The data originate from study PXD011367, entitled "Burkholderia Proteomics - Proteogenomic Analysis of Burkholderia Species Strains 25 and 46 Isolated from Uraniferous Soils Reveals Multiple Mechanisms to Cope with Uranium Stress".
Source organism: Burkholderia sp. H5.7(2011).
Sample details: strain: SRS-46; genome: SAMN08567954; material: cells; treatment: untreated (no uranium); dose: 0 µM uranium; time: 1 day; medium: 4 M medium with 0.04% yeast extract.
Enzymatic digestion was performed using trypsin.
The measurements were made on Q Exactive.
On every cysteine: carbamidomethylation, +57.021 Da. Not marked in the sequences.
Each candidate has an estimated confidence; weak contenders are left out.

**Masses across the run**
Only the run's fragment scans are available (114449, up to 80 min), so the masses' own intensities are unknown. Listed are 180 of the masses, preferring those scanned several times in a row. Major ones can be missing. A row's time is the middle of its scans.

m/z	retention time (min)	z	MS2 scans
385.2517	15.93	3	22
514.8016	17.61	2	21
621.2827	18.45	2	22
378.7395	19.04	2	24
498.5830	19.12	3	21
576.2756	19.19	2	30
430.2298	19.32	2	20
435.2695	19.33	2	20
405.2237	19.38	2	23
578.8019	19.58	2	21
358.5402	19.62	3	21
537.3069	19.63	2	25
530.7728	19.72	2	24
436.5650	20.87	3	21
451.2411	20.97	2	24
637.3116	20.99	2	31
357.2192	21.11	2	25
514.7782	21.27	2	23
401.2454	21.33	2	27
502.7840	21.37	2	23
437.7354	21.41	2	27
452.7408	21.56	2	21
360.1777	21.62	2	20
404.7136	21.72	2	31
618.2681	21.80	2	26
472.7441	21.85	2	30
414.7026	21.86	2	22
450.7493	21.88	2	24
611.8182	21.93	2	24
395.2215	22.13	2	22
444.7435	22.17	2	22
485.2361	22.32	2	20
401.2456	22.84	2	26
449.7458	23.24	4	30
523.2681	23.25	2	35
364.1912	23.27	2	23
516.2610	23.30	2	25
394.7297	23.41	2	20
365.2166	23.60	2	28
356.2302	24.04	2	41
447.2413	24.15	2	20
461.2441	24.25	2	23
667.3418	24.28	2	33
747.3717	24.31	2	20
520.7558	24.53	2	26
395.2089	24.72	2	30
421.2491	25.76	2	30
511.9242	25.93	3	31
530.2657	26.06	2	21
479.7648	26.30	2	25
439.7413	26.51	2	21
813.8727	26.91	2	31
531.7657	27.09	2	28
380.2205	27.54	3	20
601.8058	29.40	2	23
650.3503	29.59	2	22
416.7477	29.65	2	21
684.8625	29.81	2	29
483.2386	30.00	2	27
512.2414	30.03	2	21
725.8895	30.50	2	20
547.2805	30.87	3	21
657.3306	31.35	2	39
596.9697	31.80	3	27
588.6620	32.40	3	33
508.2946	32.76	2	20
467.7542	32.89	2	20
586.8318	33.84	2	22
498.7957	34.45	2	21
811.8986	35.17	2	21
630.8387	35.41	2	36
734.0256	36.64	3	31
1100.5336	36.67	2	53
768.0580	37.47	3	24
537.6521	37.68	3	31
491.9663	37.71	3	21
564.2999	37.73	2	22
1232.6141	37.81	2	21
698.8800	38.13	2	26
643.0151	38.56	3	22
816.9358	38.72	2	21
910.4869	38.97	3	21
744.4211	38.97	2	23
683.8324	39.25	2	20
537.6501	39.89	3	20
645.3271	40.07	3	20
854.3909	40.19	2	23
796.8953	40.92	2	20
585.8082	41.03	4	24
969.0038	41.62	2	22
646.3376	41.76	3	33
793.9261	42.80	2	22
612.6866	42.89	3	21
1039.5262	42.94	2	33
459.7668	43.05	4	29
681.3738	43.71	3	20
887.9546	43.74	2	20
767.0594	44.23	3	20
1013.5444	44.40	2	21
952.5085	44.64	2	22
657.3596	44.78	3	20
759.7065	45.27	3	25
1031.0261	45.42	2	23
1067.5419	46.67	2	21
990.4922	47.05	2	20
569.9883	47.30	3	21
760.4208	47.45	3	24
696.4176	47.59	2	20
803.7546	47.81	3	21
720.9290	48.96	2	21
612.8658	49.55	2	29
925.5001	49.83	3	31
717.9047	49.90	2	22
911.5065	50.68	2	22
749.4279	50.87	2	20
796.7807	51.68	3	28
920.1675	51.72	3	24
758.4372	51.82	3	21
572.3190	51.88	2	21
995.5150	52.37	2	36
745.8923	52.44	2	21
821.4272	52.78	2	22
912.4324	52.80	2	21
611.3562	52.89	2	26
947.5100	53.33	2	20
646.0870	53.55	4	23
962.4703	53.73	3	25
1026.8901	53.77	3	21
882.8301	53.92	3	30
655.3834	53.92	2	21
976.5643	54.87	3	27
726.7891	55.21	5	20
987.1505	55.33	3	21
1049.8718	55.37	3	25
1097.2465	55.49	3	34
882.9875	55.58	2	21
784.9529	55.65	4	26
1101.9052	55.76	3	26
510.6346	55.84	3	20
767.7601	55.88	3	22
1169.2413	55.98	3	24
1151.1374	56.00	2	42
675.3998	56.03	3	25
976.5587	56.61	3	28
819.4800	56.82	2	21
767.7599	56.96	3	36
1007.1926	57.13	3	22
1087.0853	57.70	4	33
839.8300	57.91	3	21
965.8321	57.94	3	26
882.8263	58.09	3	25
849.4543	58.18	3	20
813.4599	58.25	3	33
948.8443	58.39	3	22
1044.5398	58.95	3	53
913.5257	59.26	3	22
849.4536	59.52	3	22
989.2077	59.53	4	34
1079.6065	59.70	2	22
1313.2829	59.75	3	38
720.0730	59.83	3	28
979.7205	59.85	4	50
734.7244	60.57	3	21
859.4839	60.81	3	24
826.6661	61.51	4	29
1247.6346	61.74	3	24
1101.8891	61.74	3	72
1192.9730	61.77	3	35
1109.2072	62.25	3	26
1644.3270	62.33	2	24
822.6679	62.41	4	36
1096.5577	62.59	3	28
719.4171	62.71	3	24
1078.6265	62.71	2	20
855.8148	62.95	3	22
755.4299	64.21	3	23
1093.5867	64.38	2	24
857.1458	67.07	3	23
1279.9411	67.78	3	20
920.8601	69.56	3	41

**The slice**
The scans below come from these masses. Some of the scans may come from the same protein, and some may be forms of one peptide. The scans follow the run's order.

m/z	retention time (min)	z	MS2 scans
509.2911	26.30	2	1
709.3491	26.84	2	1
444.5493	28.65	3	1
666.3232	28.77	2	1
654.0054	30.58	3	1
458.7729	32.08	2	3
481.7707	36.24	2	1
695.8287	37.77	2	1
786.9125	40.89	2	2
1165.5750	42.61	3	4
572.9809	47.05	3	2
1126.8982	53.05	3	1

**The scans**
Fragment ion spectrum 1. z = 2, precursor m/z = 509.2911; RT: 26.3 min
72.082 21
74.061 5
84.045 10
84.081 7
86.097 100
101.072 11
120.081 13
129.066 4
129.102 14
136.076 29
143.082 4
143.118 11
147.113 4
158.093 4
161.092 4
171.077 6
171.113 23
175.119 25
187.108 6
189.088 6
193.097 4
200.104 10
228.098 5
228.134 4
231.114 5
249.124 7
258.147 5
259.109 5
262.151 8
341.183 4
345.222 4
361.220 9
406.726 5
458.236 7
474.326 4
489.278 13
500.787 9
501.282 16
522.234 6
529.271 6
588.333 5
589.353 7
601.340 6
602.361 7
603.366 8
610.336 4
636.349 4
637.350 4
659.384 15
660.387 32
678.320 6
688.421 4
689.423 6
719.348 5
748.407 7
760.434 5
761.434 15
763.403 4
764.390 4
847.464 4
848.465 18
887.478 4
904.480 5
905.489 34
Proposed sequence: LGSTGLQVSR
ID confidence: high
Source protein: Alcohol dehydrogenase (BW685_03325, A0A1R1JHQ2, Burkholderia ubonensis)
Fragment ions:
72.082 21 V immonium
74.061 5 T immonium
84.045 10 Q-NH3 immonium
84.081 7 n/a
86.097 100 L/I immonium
101.072 11 Q immonium
120.081 13 n/a
129.066 4 n/a
129.102 14 n/a
136.076 29 n/a
143.082 4 n/a
143.118 11 a(2)
147.113 4 n/a
158.093 4 y(1)-NH3
161.092 4 n/a
171.077 6 n/a
171.113 23 b(2)
175.119 25 y(1)
187.108 6 n/a
189.088 6 n/a
193.097 4 n/a
200.104 10 n/a
228.098 5 n/a
228.134 4 n/a
231.114 5 n/a
249.124 7 n/a
258.147 5 b(3)
259.109 5 n/a
262.151 8 y(2)
341.183 4 b(4)-H2O
345.222 4 n/a
361.220 9 y(3)
406.726 5 n/a
458.236 7 n/a
474.326 4 n/a
489.278 13 y(4)
500.787 9 n/a
501.282 16 n/a
522.234 6 n/a
529.271 6 n/a
588.333 5 n/a
589.353 7 n/a
601.340 6 n/a
602.361 7 y(5)
603.366 8 n/a
610.336 4 n/a
636.349 4 n/a
637.350 4 n/a
659.384 15 y(6)
660.387 32 n/a
678.320 6 n/a
688.421 4 n/a
689.423 6 n/a
719.348 5 n/a
748.407 7 n/a
760.434 5 y(7)
761.434 15 n/a
763.403 4 n/a
764.390 4 n/a
847.464 4 y(8)
848.465 18 n/a
887.478 4 n/a
904.480 5 y(9)
905.489 34 n/a

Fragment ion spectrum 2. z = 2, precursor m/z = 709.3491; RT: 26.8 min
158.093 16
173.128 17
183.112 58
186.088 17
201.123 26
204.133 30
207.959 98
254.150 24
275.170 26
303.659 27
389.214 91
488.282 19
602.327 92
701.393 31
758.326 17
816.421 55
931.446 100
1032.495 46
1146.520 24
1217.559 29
Proposed sequence: LSANTDDVNVNAGK
ID confidence: high
Source protein: a variant or close relative of Type IV secretion protein Rhs (WJ68_02500, A0ABD4E6V2, Burkholderia ubonensis)
Fragment ions:
158.093 16 int. AN-CO
173.128 17 a(2)
183.112 58 b(2)-H2O
186.088 17 int. AN
201.123 26 b(2)
204.133 30 y(2)
207.959 98 n/a
254.150 24 b(3)-H2O
275.170 26 y(3)
303.659 27 n/a
389.214 91 y(4)
488.282 19 y(5)
602.327 92 y(6)
701.393 31 y(7)
758.326 17 n/a
816.421 55 y(8)
931.446 100 y(9)
1032.495 46 y(10)
1146.520 24 n/a
1217.559 29 n/a

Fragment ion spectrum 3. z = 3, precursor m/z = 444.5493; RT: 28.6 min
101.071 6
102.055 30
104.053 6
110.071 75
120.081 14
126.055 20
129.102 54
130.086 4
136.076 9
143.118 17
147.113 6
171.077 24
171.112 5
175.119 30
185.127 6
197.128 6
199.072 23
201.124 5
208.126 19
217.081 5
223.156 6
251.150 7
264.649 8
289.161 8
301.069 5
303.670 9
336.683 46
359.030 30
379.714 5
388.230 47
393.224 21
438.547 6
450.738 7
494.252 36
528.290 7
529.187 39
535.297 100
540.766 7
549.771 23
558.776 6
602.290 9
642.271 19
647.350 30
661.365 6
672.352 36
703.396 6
Proposed sequence: QSESDLHFVNR
ID confidence: high
Source protein: Type IV secretion protein Rhs (WJ68_02500, A0ABD4E6V2, Burkholderia ubonensis)
Fragment ions:
101.071 6 a(1)
102.055 30 E immonium
104.053 6 n/a
110.071 75 H immonium
120.081 14 F immonium
126.055 20 n/a
129.102 54 n/a
130.086 4 n/a
136.076 9 n/a
143.118 17 n/a
147.113 6 n/a
171.077 24 n/a
171.112 5 n/a
175.119 30 y(1)
185.127 6 n/a
197.128 6 n/a
199.072 23 b(2)-NH3
201.124 5 n/a
208.126 19 n/a
217.081 5 int. SE
223.156 6 int. LH-CO
251.150 7 int. LH
264.649 8 n/a
289.161 8 y(2)
301.069 5 n/a
303.670 9 n/a
336.683 46 y(5) 2+
359.030 30 n/a
379.714 5 n/a
388.230 47 y(3)
393.224 21 y(6) 2+
438.547 6 precursor-H2O 3+
450.738 7 y(7) 2+
494.252 36 y(8) 2+
528.290 7 n/a
529.187 39 b(5)-H2O
535.297 100 y(4)
540.766 7 n/a
549.771 23 y(9)-H2O 2+
558.776 6 y(9) 2+
602.290 9 y(10) 2+
642.271 19 b(6)-H2O
647.350 30 n/a
661.365 6 n/a
672.352 36 y(5)
703.396 6 n/a

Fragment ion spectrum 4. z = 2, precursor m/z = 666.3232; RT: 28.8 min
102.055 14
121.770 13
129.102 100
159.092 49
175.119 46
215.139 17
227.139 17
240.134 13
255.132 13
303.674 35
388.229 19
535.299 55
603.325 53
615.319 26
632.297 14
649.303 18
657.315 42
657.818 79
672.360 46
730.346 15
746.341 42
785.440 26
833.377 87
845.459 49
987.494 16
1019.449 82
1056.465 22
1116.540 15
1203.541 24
Same neutral mass as scan 3, in a different charge state and at about the same time. Shared peaks include that scan's y(1), y(3), y(4) and y(5).
Proposed sequence: QSESDLHFVNR
ID confidence: high
Source protein: Type IV secretion protein Rhs (WJ68_02500, A0ABD4E6V2, Burkholderia ubonensis)
Fragment ions:
102.055 14 E immonium
121.770 13 n/a
129.102 100 n/a
159.092 49 n/a
175.119 46 y(1)
215.139 17 n/a
227.139 17 n/a
240.134 13 n/a
255.132 13 n/a
303.674 35 n/a
388.229 19 y(3)
535.299 55 y(4)
603.325 53 n/a
615.319 26 n/a
632.297 14 n/a
649.303 18 n/a
657.315 42 precursor-H2O 2+
657.818 79 n/a
672.360 46 y(5)
730.346 15 n/a
746.341 42 n/a
785.440 26 y(6)
833.377 87 n/a
845.459 49 n/a
987.494 16 y(8)
1019.449 82 n/a
1056.465 22 n/a
1116.540 15 y(9)
1203.541 24 n/a

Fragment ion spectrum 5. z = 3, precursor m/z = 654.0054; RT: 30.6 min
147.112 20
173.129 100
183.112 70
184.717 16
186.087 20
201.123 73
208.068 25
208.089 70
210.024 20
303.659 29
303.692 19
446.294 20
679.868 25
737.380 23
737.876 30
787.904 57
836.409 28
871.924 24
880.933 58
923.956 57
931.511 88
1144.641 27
Against scan 2, the neutral mass is about 542.31 Da heavier. Shared peaks include scan 2's b(2). Moved by the same mass: scan 2's y(4) to 931.51 (y(9) here), y(6) to 1144.64 (y(11) here).
Proposed sequence: LSANTDDVNVNAGKDVTVK
ID confidence: high
Source protein: a variant or close relative of Type IV secretion protein Rhs (WJ68_02500, A0ABD4E6V2, Burkholderia ubonensis)
Fragment ions:
147.112 20 y(1)
173.129 100 a(2)
183.112 70 b(2)-H2O
184.717 16 n/a
186.087 20 int. AN
201.123 73 b(2)
208.068 25 n/a
208.089 70 n/a
210.024 20 n/a
303.659 29 n/a
303.692 19 n/a
446.294 20 y(4)
679.868 25 y(13) 2+
737.380 23 y(14) 2+
737.876 30 y(14) 2+ isotope
787.904 57 y(15) 2+
836.409 28 y(16)-NH3 2+
871.924 24 y(17)-NH3 2+
880.933 58 n/a
923.956 57 y(18) 2+
931.511 88 y(9)
1144.641 27 y(11)

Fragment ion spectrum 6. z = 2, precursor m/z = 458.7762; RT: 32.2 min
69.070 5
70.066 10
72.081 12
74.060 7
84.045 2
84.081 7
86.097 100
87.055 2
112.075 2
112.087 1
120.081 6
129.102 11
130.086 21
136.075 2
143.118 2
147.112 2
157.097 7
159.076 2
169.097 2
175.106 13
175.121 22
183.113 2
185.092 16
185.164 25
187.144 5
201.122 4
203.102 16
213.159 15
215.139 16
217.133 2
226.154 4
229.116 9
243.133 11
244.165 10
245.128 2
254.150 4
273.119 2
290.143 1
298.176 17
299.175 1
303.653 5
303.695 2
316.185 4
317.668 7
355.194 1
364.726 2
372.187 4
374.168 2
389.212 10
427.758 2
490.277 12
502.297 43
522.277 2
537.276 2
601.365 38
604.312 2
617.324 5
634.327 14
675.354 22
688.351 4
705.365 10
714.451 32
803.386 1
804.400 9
Proposed sequence: TTLVIVDR
ID confidence: high
Source protein: Type IV secretion protein Rhs (WJ68_02500, A0ABD4E6V2, Burkholderia ubonensis)
Fragment ions:
69.070 5 n/a
70.066 10 n/a
72.081 12 V immonium
74.060 7 a(1)
84.045 2 n/a
84.081 7 n/a
86.097 100 L/I immonium
87.055 2 n/a
112.075 2 n/a
112.087 1 R-NH3 immonium
120.081 6 n/a
129.102 11 n/a
130.086 21 n/a
136.075 2 n/a
143.118 2 n/a
147.112 2 n/a
157.097 7 n/a
159.076 2 n/a
169.097 2 n/a
175.106 13 a(2)
175.121 22 n/a
183.113 2 n/a
185.092 16 b(2)-H2O
185.164 25 int. LV-CO
187.144 5 int. TL-CO
201.122 4 n/a
203.102 16 b(2)
213.159 15 int. LV
215.139 16 int. TL
217.133 2 n/a
226.154 4 n/a
229.116 9 n/a
243.133 11 n/a
244.165 10 n/a
245.128 2 n/a
254.150 4 n/a
273.119 2 y(2)-NH3
290.143 1 y(2)
298.176 17 b(3)-H2O
299.175 1 n/a
303.653 5 n/a
303.695 2 n/a
316.185 4 b(3)
317.668 7 n/a
355.194 1 n/a
364.726 2 n/a
372.187 4 y(3)-NH3
374.168 2 n/a
389.212 10 y(3)
427.758 2 n/a
490.277 12 n/a
502.297 43 y(4)
522.277 2 n/a
537.276 2 n/a
601.365 38 y(5)
604.312 2 n/a
617.324 5 n/a
634.327 14 n/a
675.354 22 n/a
688.351 4 n/a
705.365 10 n/a
714.451 32 y(6)
803.386 1 n/a
804.400 9 n/a

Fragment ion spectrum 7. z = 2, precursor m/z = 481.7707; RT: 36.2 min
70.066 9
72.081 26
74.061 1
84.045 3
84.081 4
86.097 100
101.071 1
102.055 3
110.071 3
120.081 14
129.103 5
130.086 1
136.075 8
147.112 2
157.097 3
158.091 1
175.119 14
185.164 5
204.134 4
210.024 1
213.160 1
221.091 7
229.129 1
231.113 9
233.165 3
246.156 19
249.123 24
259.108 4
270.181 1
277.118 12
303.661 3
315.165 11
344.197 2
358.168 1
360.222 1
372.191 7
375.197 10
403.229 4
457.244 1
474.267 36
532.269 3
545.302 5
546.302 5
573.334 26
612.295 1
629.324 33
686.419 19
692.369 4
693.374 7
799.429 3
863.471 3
Proposed sequence: EFLVVEAR
ID confidence: high
Source protein: Type IV secretion protein Rhs (WJ68_02500, A0ABD4E6V2, Burkholderia ubonensis)
Fragment ions:
70.066 9 n/a
72.081 26 V immonium
74.061 1 n/a
84.045 3 E-H2O immonium
84.081 4 n/a
86.097 100 L/I immonium
101.071 1 n/a
102.055 3 a(1)
110.071 3 n/a
120.081 14 F immonium
129.103 5 n/a
130.086 1 n/a
136.075 8 n/a
147.112 2 n/a
157.097 3 n/a
158.091 1 y(1)-NH3
175.119 14 y(1)
185.164 5 int. LV-CO
204.134 4 n/a
210.024 1 n/a
213.160 1 int. LV
221.091 7 n/a
229.129 1 y(2)-NH3
231.113 9 n/a
233.165 3 n/a
246.156 19 y(2)
249.123 24 a(2)
259.108 4 b(2)-H2O
270.181 1 n/a
277.118 12 b(2)
303.661 3 n/a
315.165 11 n/a
344.197 2 n/a
358.168 1 y(3)-NH3
360.222 1 n/a
372.191 7 b(3)-H2O
375.197 10 y(3)
403.229 4 n/a
457.244 1 y(4)-NH3
474.267 36 y(4)
532.269 3 n/a
545.302 5 n/a
546.302 5 n/a
573.334 26 y(5)
612.295 1 n/a
629.324 33 n/a
686.419 19 y(6)
692.369 4 n/a
693.374 7 n/a
799.429 3 n/a
863.471 3 n/a
Probably co-isolated: VGLFGGAGVGK, charge 2, m/z 481.28; its peaks: y(1) (147.11), b(2) (157.10), y(2) (204.13), b(3) (270.18), y(4) (360.22), y(7) (545.30), y(8) (692.37)

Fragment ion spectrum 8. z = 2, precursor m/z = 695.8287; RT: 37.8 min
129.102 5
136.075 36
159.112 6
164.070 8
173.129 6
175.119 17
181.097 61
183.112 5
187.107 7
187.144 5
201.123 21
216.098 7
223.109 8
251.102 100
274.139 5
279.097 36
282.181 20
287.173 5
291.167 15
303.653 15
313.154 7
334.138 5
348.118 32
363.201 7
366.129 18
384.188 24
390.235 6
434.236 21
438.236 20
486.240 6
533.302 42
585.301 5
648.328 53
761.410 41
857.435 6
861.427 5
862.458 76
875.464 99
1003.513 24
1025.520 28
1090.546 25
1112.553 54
Proposed sequence: DYSYTIDVASTR
ID confidence: high
Source protein: Type IV secretion protein Rhs (WJ68_02500, A0ABD4E6V2, Burkholderia ubonensis)
Fragment ions:
129.102 5 n/a
136.075 36 Y immonium
159.112 6 n/a
164.070 8 n/a
173.129 6 n/a
175.119 17 y(1)
181.097 61 n/a
183.112 5 n/a
187.107 7 n/a
187.144 5 n/a
201.123 21 n/a
216.098 7 n/a
223.109 8 n/a
251.102 100 a(2)
274.139 5 n/a
279.097 36 b(2)
282.181 20 n/a
287.173 5 n/a
291.167 15 n/a
303.653 15 n/a
313.154 7 n/a
334.138 5 n/a
348.118 32 b(3)-H2O
363.201 7 y(3)
366.129 18 b(3)
384.188 24 n/a
390.235 6 n/a
434.236 21 y(4)
438.236 20 n/a
486.240 6 n/a
533.302 42 y(5)
585.301 5 n/a
648.328 53 y(6)
761.410 41 y(7)
857.435 6 n/a
861.427 5 n/a
862.458 76 y(8)
875.464 99 n/a
1003.513 24 n/a
1025.520 28 y(9)
1090.546 25 n/a
1112.553 54 y(10)

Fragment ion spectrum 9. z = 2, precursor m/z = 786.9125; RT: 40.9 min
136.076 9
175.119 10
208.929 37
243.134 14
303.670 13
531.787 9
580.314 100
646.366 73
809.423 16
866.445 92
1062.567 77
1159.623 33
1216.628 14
Proposed sequence: LENGPPVGYPVQFR
ID confidence: high
Source protein: Efflux RND transporter permease subunit (E3D37_13905, A0AAX2RPM9, Burkholderia cepacia)
Fragment ions:
136.076 9 Y immonium
175.119 10 y(1)
208.929 37 n/a
243.134 14 b(2)
303.670 13 n/a
531.787 9 y(9) 2+
580.314 100 y(10) 2+
646.366 73 y(5)
809.423 16 y(6)
866.445 92 y(7)
1062.567 77 y(9)
1159.623 33 y(10)
1216.628 14 y(11)

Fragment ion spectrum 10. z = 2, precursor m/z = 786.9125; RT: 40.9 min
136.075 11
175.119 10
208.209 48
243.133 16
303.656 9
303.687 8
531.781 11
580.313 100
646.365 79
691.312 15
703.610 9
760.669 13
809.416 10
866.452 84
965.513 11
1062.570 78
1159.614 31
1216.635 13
Same precursor as scan 9 and at about the same time. Recurring here: that scan's y(5), y(6), y(7), y(9), y(9) 2+, y(10), y(10) 2+ and y(11).
Proposed sequence: LENGPPVGYPVQFR
ID confidence: high
Source protein: Efflux RND transporter permease subunit (E3D37_13905, A0AAX2RPM9, Burkholderia cepacia)
Fragment ions:
136.075 11 Y immonium
175.119 10 y(1)
208.209 48 n/a
243.133 16 b(2)
303.656 9 n/a
303.687 8 n/a
531.781 11 y(9) 2+
580.313 100 y(10) 2+
646.365 79 y(5)
691.312 15 n/a
703.610 9 n/a
760.669 13 n/a
809.416 10 y(6)
866.452 84 y(7)
965.513 11 y(8)
1062.570 78 y(9)
1159.614 31 y(10)
1216.635 13 y(11)

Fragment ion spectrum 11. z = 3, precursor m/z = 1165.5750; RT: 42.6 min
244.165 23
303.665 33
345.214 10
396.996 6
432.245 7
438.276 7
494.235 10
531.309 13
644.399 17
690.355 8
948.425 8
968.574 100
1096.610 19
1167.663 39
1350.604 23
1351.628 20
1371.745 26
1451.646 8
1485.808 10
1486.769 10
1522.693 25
Proposed sequence: DIQHPVSGDTSGGVTAGGGTGSANGFAQPNILVSTPK
ID confidence: fairly high
Source protein: Type IV secretion protein Rhs (WJ68_02500, A0ABD4E6V2, Burkholderia ubonensis)
Fragment ions:
244.165 23 y(2)
303.665 33 n/a
345.214 10 y(3)
396.996 6 n/a
432.245 7 y(4)
438.276 7 n/a
494.235 10 b(4)
531.309 13 y(5)
644.399 17 y(6)
690.355 8 b(6)
948.425 8 n/a
968.574 100 y(9)
1096.610 19 n/a
1167.663 39 y(11)
1350.604 23 b(14)
1351.628 20 n/a
1371.745 26 y(13)
1451.646 8 n/a
1485.808 10 y(14)
1486.769 10 n/a
1522.693 25 b(16)

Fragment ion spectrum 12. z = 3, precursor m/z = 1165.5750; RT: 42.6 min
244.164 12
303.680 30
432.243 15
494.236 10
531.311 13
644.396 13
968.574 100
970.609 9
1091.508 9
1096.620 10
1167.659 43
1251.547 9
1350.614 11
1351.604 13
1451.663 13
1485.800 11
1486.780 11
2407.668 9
The same precursor as scan 11 and at about the same time. Shared peaks include scan 11's b(14), y(2), y(4), y(5), y(6), y(9), y(11) and y(14).
Proposed sequence: DIQHPVSGDTSGGVTAGGGTGSANGFAQPNILVSTPK
ID confidence: fairly high
Source protein: Type IV secretion protein Rhs (WJ68_02500, A0ABD4E6V2, Burkholderia ubonensis)
Fragment ions:
244.164 12 y(2)
303.680 30 n/a
432.243 15 y(4)
494.236 10 b(4)
531.311 13 y(5)
644.396 13 y(6)
968.574 100 y(9)
970.609 9 n/a
1091.508 9 n/a
1096.620 10 y(10)
1167.659 43 y(11)
1251.547 9 b(13)
1350.614 11 b(14)
1351.604 13 n/a
1451.663 13 b(15)
1485.800 11 y(14)
1486.780 11 n/a
2407.668 9 n/a

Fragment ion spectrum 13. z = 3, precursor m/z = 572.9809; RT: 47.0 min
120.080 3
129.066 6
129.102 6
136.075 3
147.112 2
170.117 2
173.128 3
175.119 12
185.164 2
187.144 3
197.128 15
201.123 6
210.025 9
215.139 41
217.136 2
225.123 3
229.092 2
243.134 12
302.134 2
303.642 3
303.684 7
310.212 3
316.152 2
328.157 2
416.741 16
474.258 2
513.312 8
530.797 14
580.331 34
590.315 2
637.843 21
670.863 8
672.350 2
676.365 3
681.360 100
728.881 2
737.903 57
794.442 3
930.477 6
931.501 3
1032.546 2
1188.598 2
Proposed sequence: EIISDVLDRYPQLR
ID confidence: high
Source protein: a variant or close relative of Type IV secretion protein Rhs (WJ68_02500, A0ABD4E6V2, Burkholderia ubonensis)
Fragment ions:
120.080 3 n/a
129.066 6 n/a
129.102 6 n/a
136.075 3 Y immonium
147.112 2 n/a
170.117 2 n/a
173.128 3 int. IS-CO
175.119 12 y(1)
185.164 2 n/a
187.144 3 n/a
197.128 15 n/a
201.123 6 int. IS
210.025 9 n/a
215.139 41 a(2)
217.136 2 n/a
225.123 3 b(2)-H2O
229.092 2 n/a
243.134 12 b(2)
302.134 2 int. SDV
303.642 3 n/a
303.684 7 n/a
310.212 3 n/a
316.152 2 int. ISD
328.157 2 n/a
416.741 16 y(6) 2+
474.258 2 y(7) 2+
513.312 8 y(4)
530.797 14 y(8) 2+
580.331 34 y(9) 2+
590.315 2 n/a
637.843 21 y(10) 2+
670.863 8 n/a
672.350 2 y(11)-H2O 2+
676.365 3 n/a
681.360 100 y(11) 2+
728.881 2 n/a
737.903 57 y(12) 2+
794.442 3 y(13) 2+
930.477 6 y(7)-NH3
931.501 3 n/a
1032.546 2 n/a
1188.598 2 n/a

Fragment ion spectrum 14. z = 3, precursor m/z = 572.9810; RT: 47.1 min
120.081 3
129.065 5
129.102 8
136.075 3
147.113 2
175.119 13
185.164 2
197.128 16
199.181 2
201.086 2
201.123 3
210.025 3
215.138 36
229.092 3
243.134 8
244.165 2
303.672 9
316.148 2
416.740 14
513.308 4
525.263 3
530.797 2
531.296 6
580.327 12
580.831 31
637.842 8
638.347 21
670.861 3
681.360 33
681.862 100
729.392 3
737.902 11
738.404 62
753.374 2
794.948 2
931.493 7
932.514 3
Same precursor as scan 13 and at about the same time. Shared peaks include that scan's y(1), y(4), y(6) 2+, y(8) 2+, y(9) 2+, y(10) 2+, y(11) 2+ and y(12) 2+.
Proposed sequence: EIISDVLDRYPQLR
ID confidence: high
Source protein: a variant or close relative of Type IV secretion protein Rhs (WJ68_02500, A0ABD4E6V2, Burkholderia ubonensis)
Fragment ions:
120.081 3 n/a
129.065 5 n/a
129.102 8 n/a
136.075 3 Y immonium
147.113 2 n/a
175.119 13 y(1)
185.164 2 n/a
197.128 16 n/a
199.181 2 n/a
201.086 2 n/a
201.123 3 n/a
210.025 3 n/a
215.138 36 a(2)
229.092 3 n/a
243.134 8 b(2)
244.165 2 n/a
303.672 9 n/a
316.148 2 int. ISD
416.740 14 y(6) 2+
513.308 4 y(4)
525.263 3 n/a
530.797 2 y(8) 2+
531.296 6 n/a
580.327 12 y(9) 2+
580.831 31 n/a
637.842 8 y(10) 2+
638.347 21 n/a
670.861 3 n/a
681.360 33 y(11) 2+
681.862 100 n/a
729.392 3 y(12)-NH3 2+
737.902 11 y(12) 2+
738.404 62 n/a
753.374 2 n/a
794.948 2 n/a
931.493 7 n/a
932.514 3 n/a

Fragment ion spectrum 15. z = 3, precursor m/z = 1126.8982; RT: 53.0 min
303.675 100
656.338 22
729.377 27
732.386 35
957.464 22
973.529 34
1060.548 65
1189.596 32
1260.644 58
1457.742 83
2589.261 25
Proposed sequence: SQLQQAGMLVESLSSASTTAQAESLQTGQDALK
ID confidence: low
Source protein: Type IV secretion protein Rhs (WJ68_02500, A0ABD4E6V2, Burkholderia ubonensis), if the peptide is right
Fragment ions:
303.675 100 n/a
656.338 22 b(6)
729.377 27 n/a
732.386 35 y(7)
957.464 22 b(9)
973.529 34 y(9)
1060.548 65 y(10)
1189.596 32 y(11)
1260.644 58 y(12)
1457.742 83 n/a
2589.261 25 n/a

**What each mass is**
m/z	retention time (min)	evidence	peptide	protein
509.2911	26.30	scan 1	LGSTGLQVSR	Alcohol dehydrogenase (A0A1R1JHQ2)
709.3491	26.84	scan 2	LSANTDDVNVNAGK	a variant or close relative of Type IV secretion protein Rhs (A0ABD4E6V2)
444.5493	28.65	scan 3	QSESDLHFVNR	Type IV secretion protein Rhs (A0ABD4E6V2)
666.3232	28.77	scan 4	QSESDLHFVNR	Type IV secretion protein Rhs (A0ABD4E6V2)
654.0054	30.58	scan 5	LSANTDDVNVNAGKDVTVK	a variant or close relative of Type IV secretion protein Rhs (A0ABD4E6V2)
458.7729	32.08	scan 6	TTLVIVDR	Type IV secretion protein Rhs (A0ABD4E6V2)
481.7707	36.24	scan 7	EFLVVEAR	Type IV secretion protein Rhs (A0ABD4E6V2)
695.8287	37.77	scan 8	DYSYTIDVASTR	Type IV secretion protein Rhs (A0ABD4E6V2)
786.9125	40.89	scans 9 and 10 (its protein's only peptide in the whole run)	LENGPPVGYPVQFR	Efflux RND transporter permease subunit (A0AAX2RPM9) (rests on one peptide)
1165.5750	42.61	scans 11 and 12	DIQHPVSGDTSGGVTAGGGTGSANGFAQPNILVSTPK	Type IV secretion protein Rhs (A0ABD4E6V2)
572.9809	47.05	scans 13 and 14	EIISDVLDRYPQLR	a variant or close relative of Type IV secretion protein Rhs (A0ABD4E6V2)
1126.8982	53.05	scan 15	SQLQQAGMLVESLSSASTTAQAESLQTGQDALK (uncertain)	Type IV secretion protein Rhs (A0ABD4E6V2), if the peptide is right

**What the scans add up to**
- Scans 2, 3, 4, 5, 6, 7, 8, 11, 12, 13 and 14: 8 peptides of Type IV secretion protein Rhs (WJ68_02500, A0ABD4E6V2, Burkholderia ubonensis) or of its close relatives. Scan 15 may belong here too.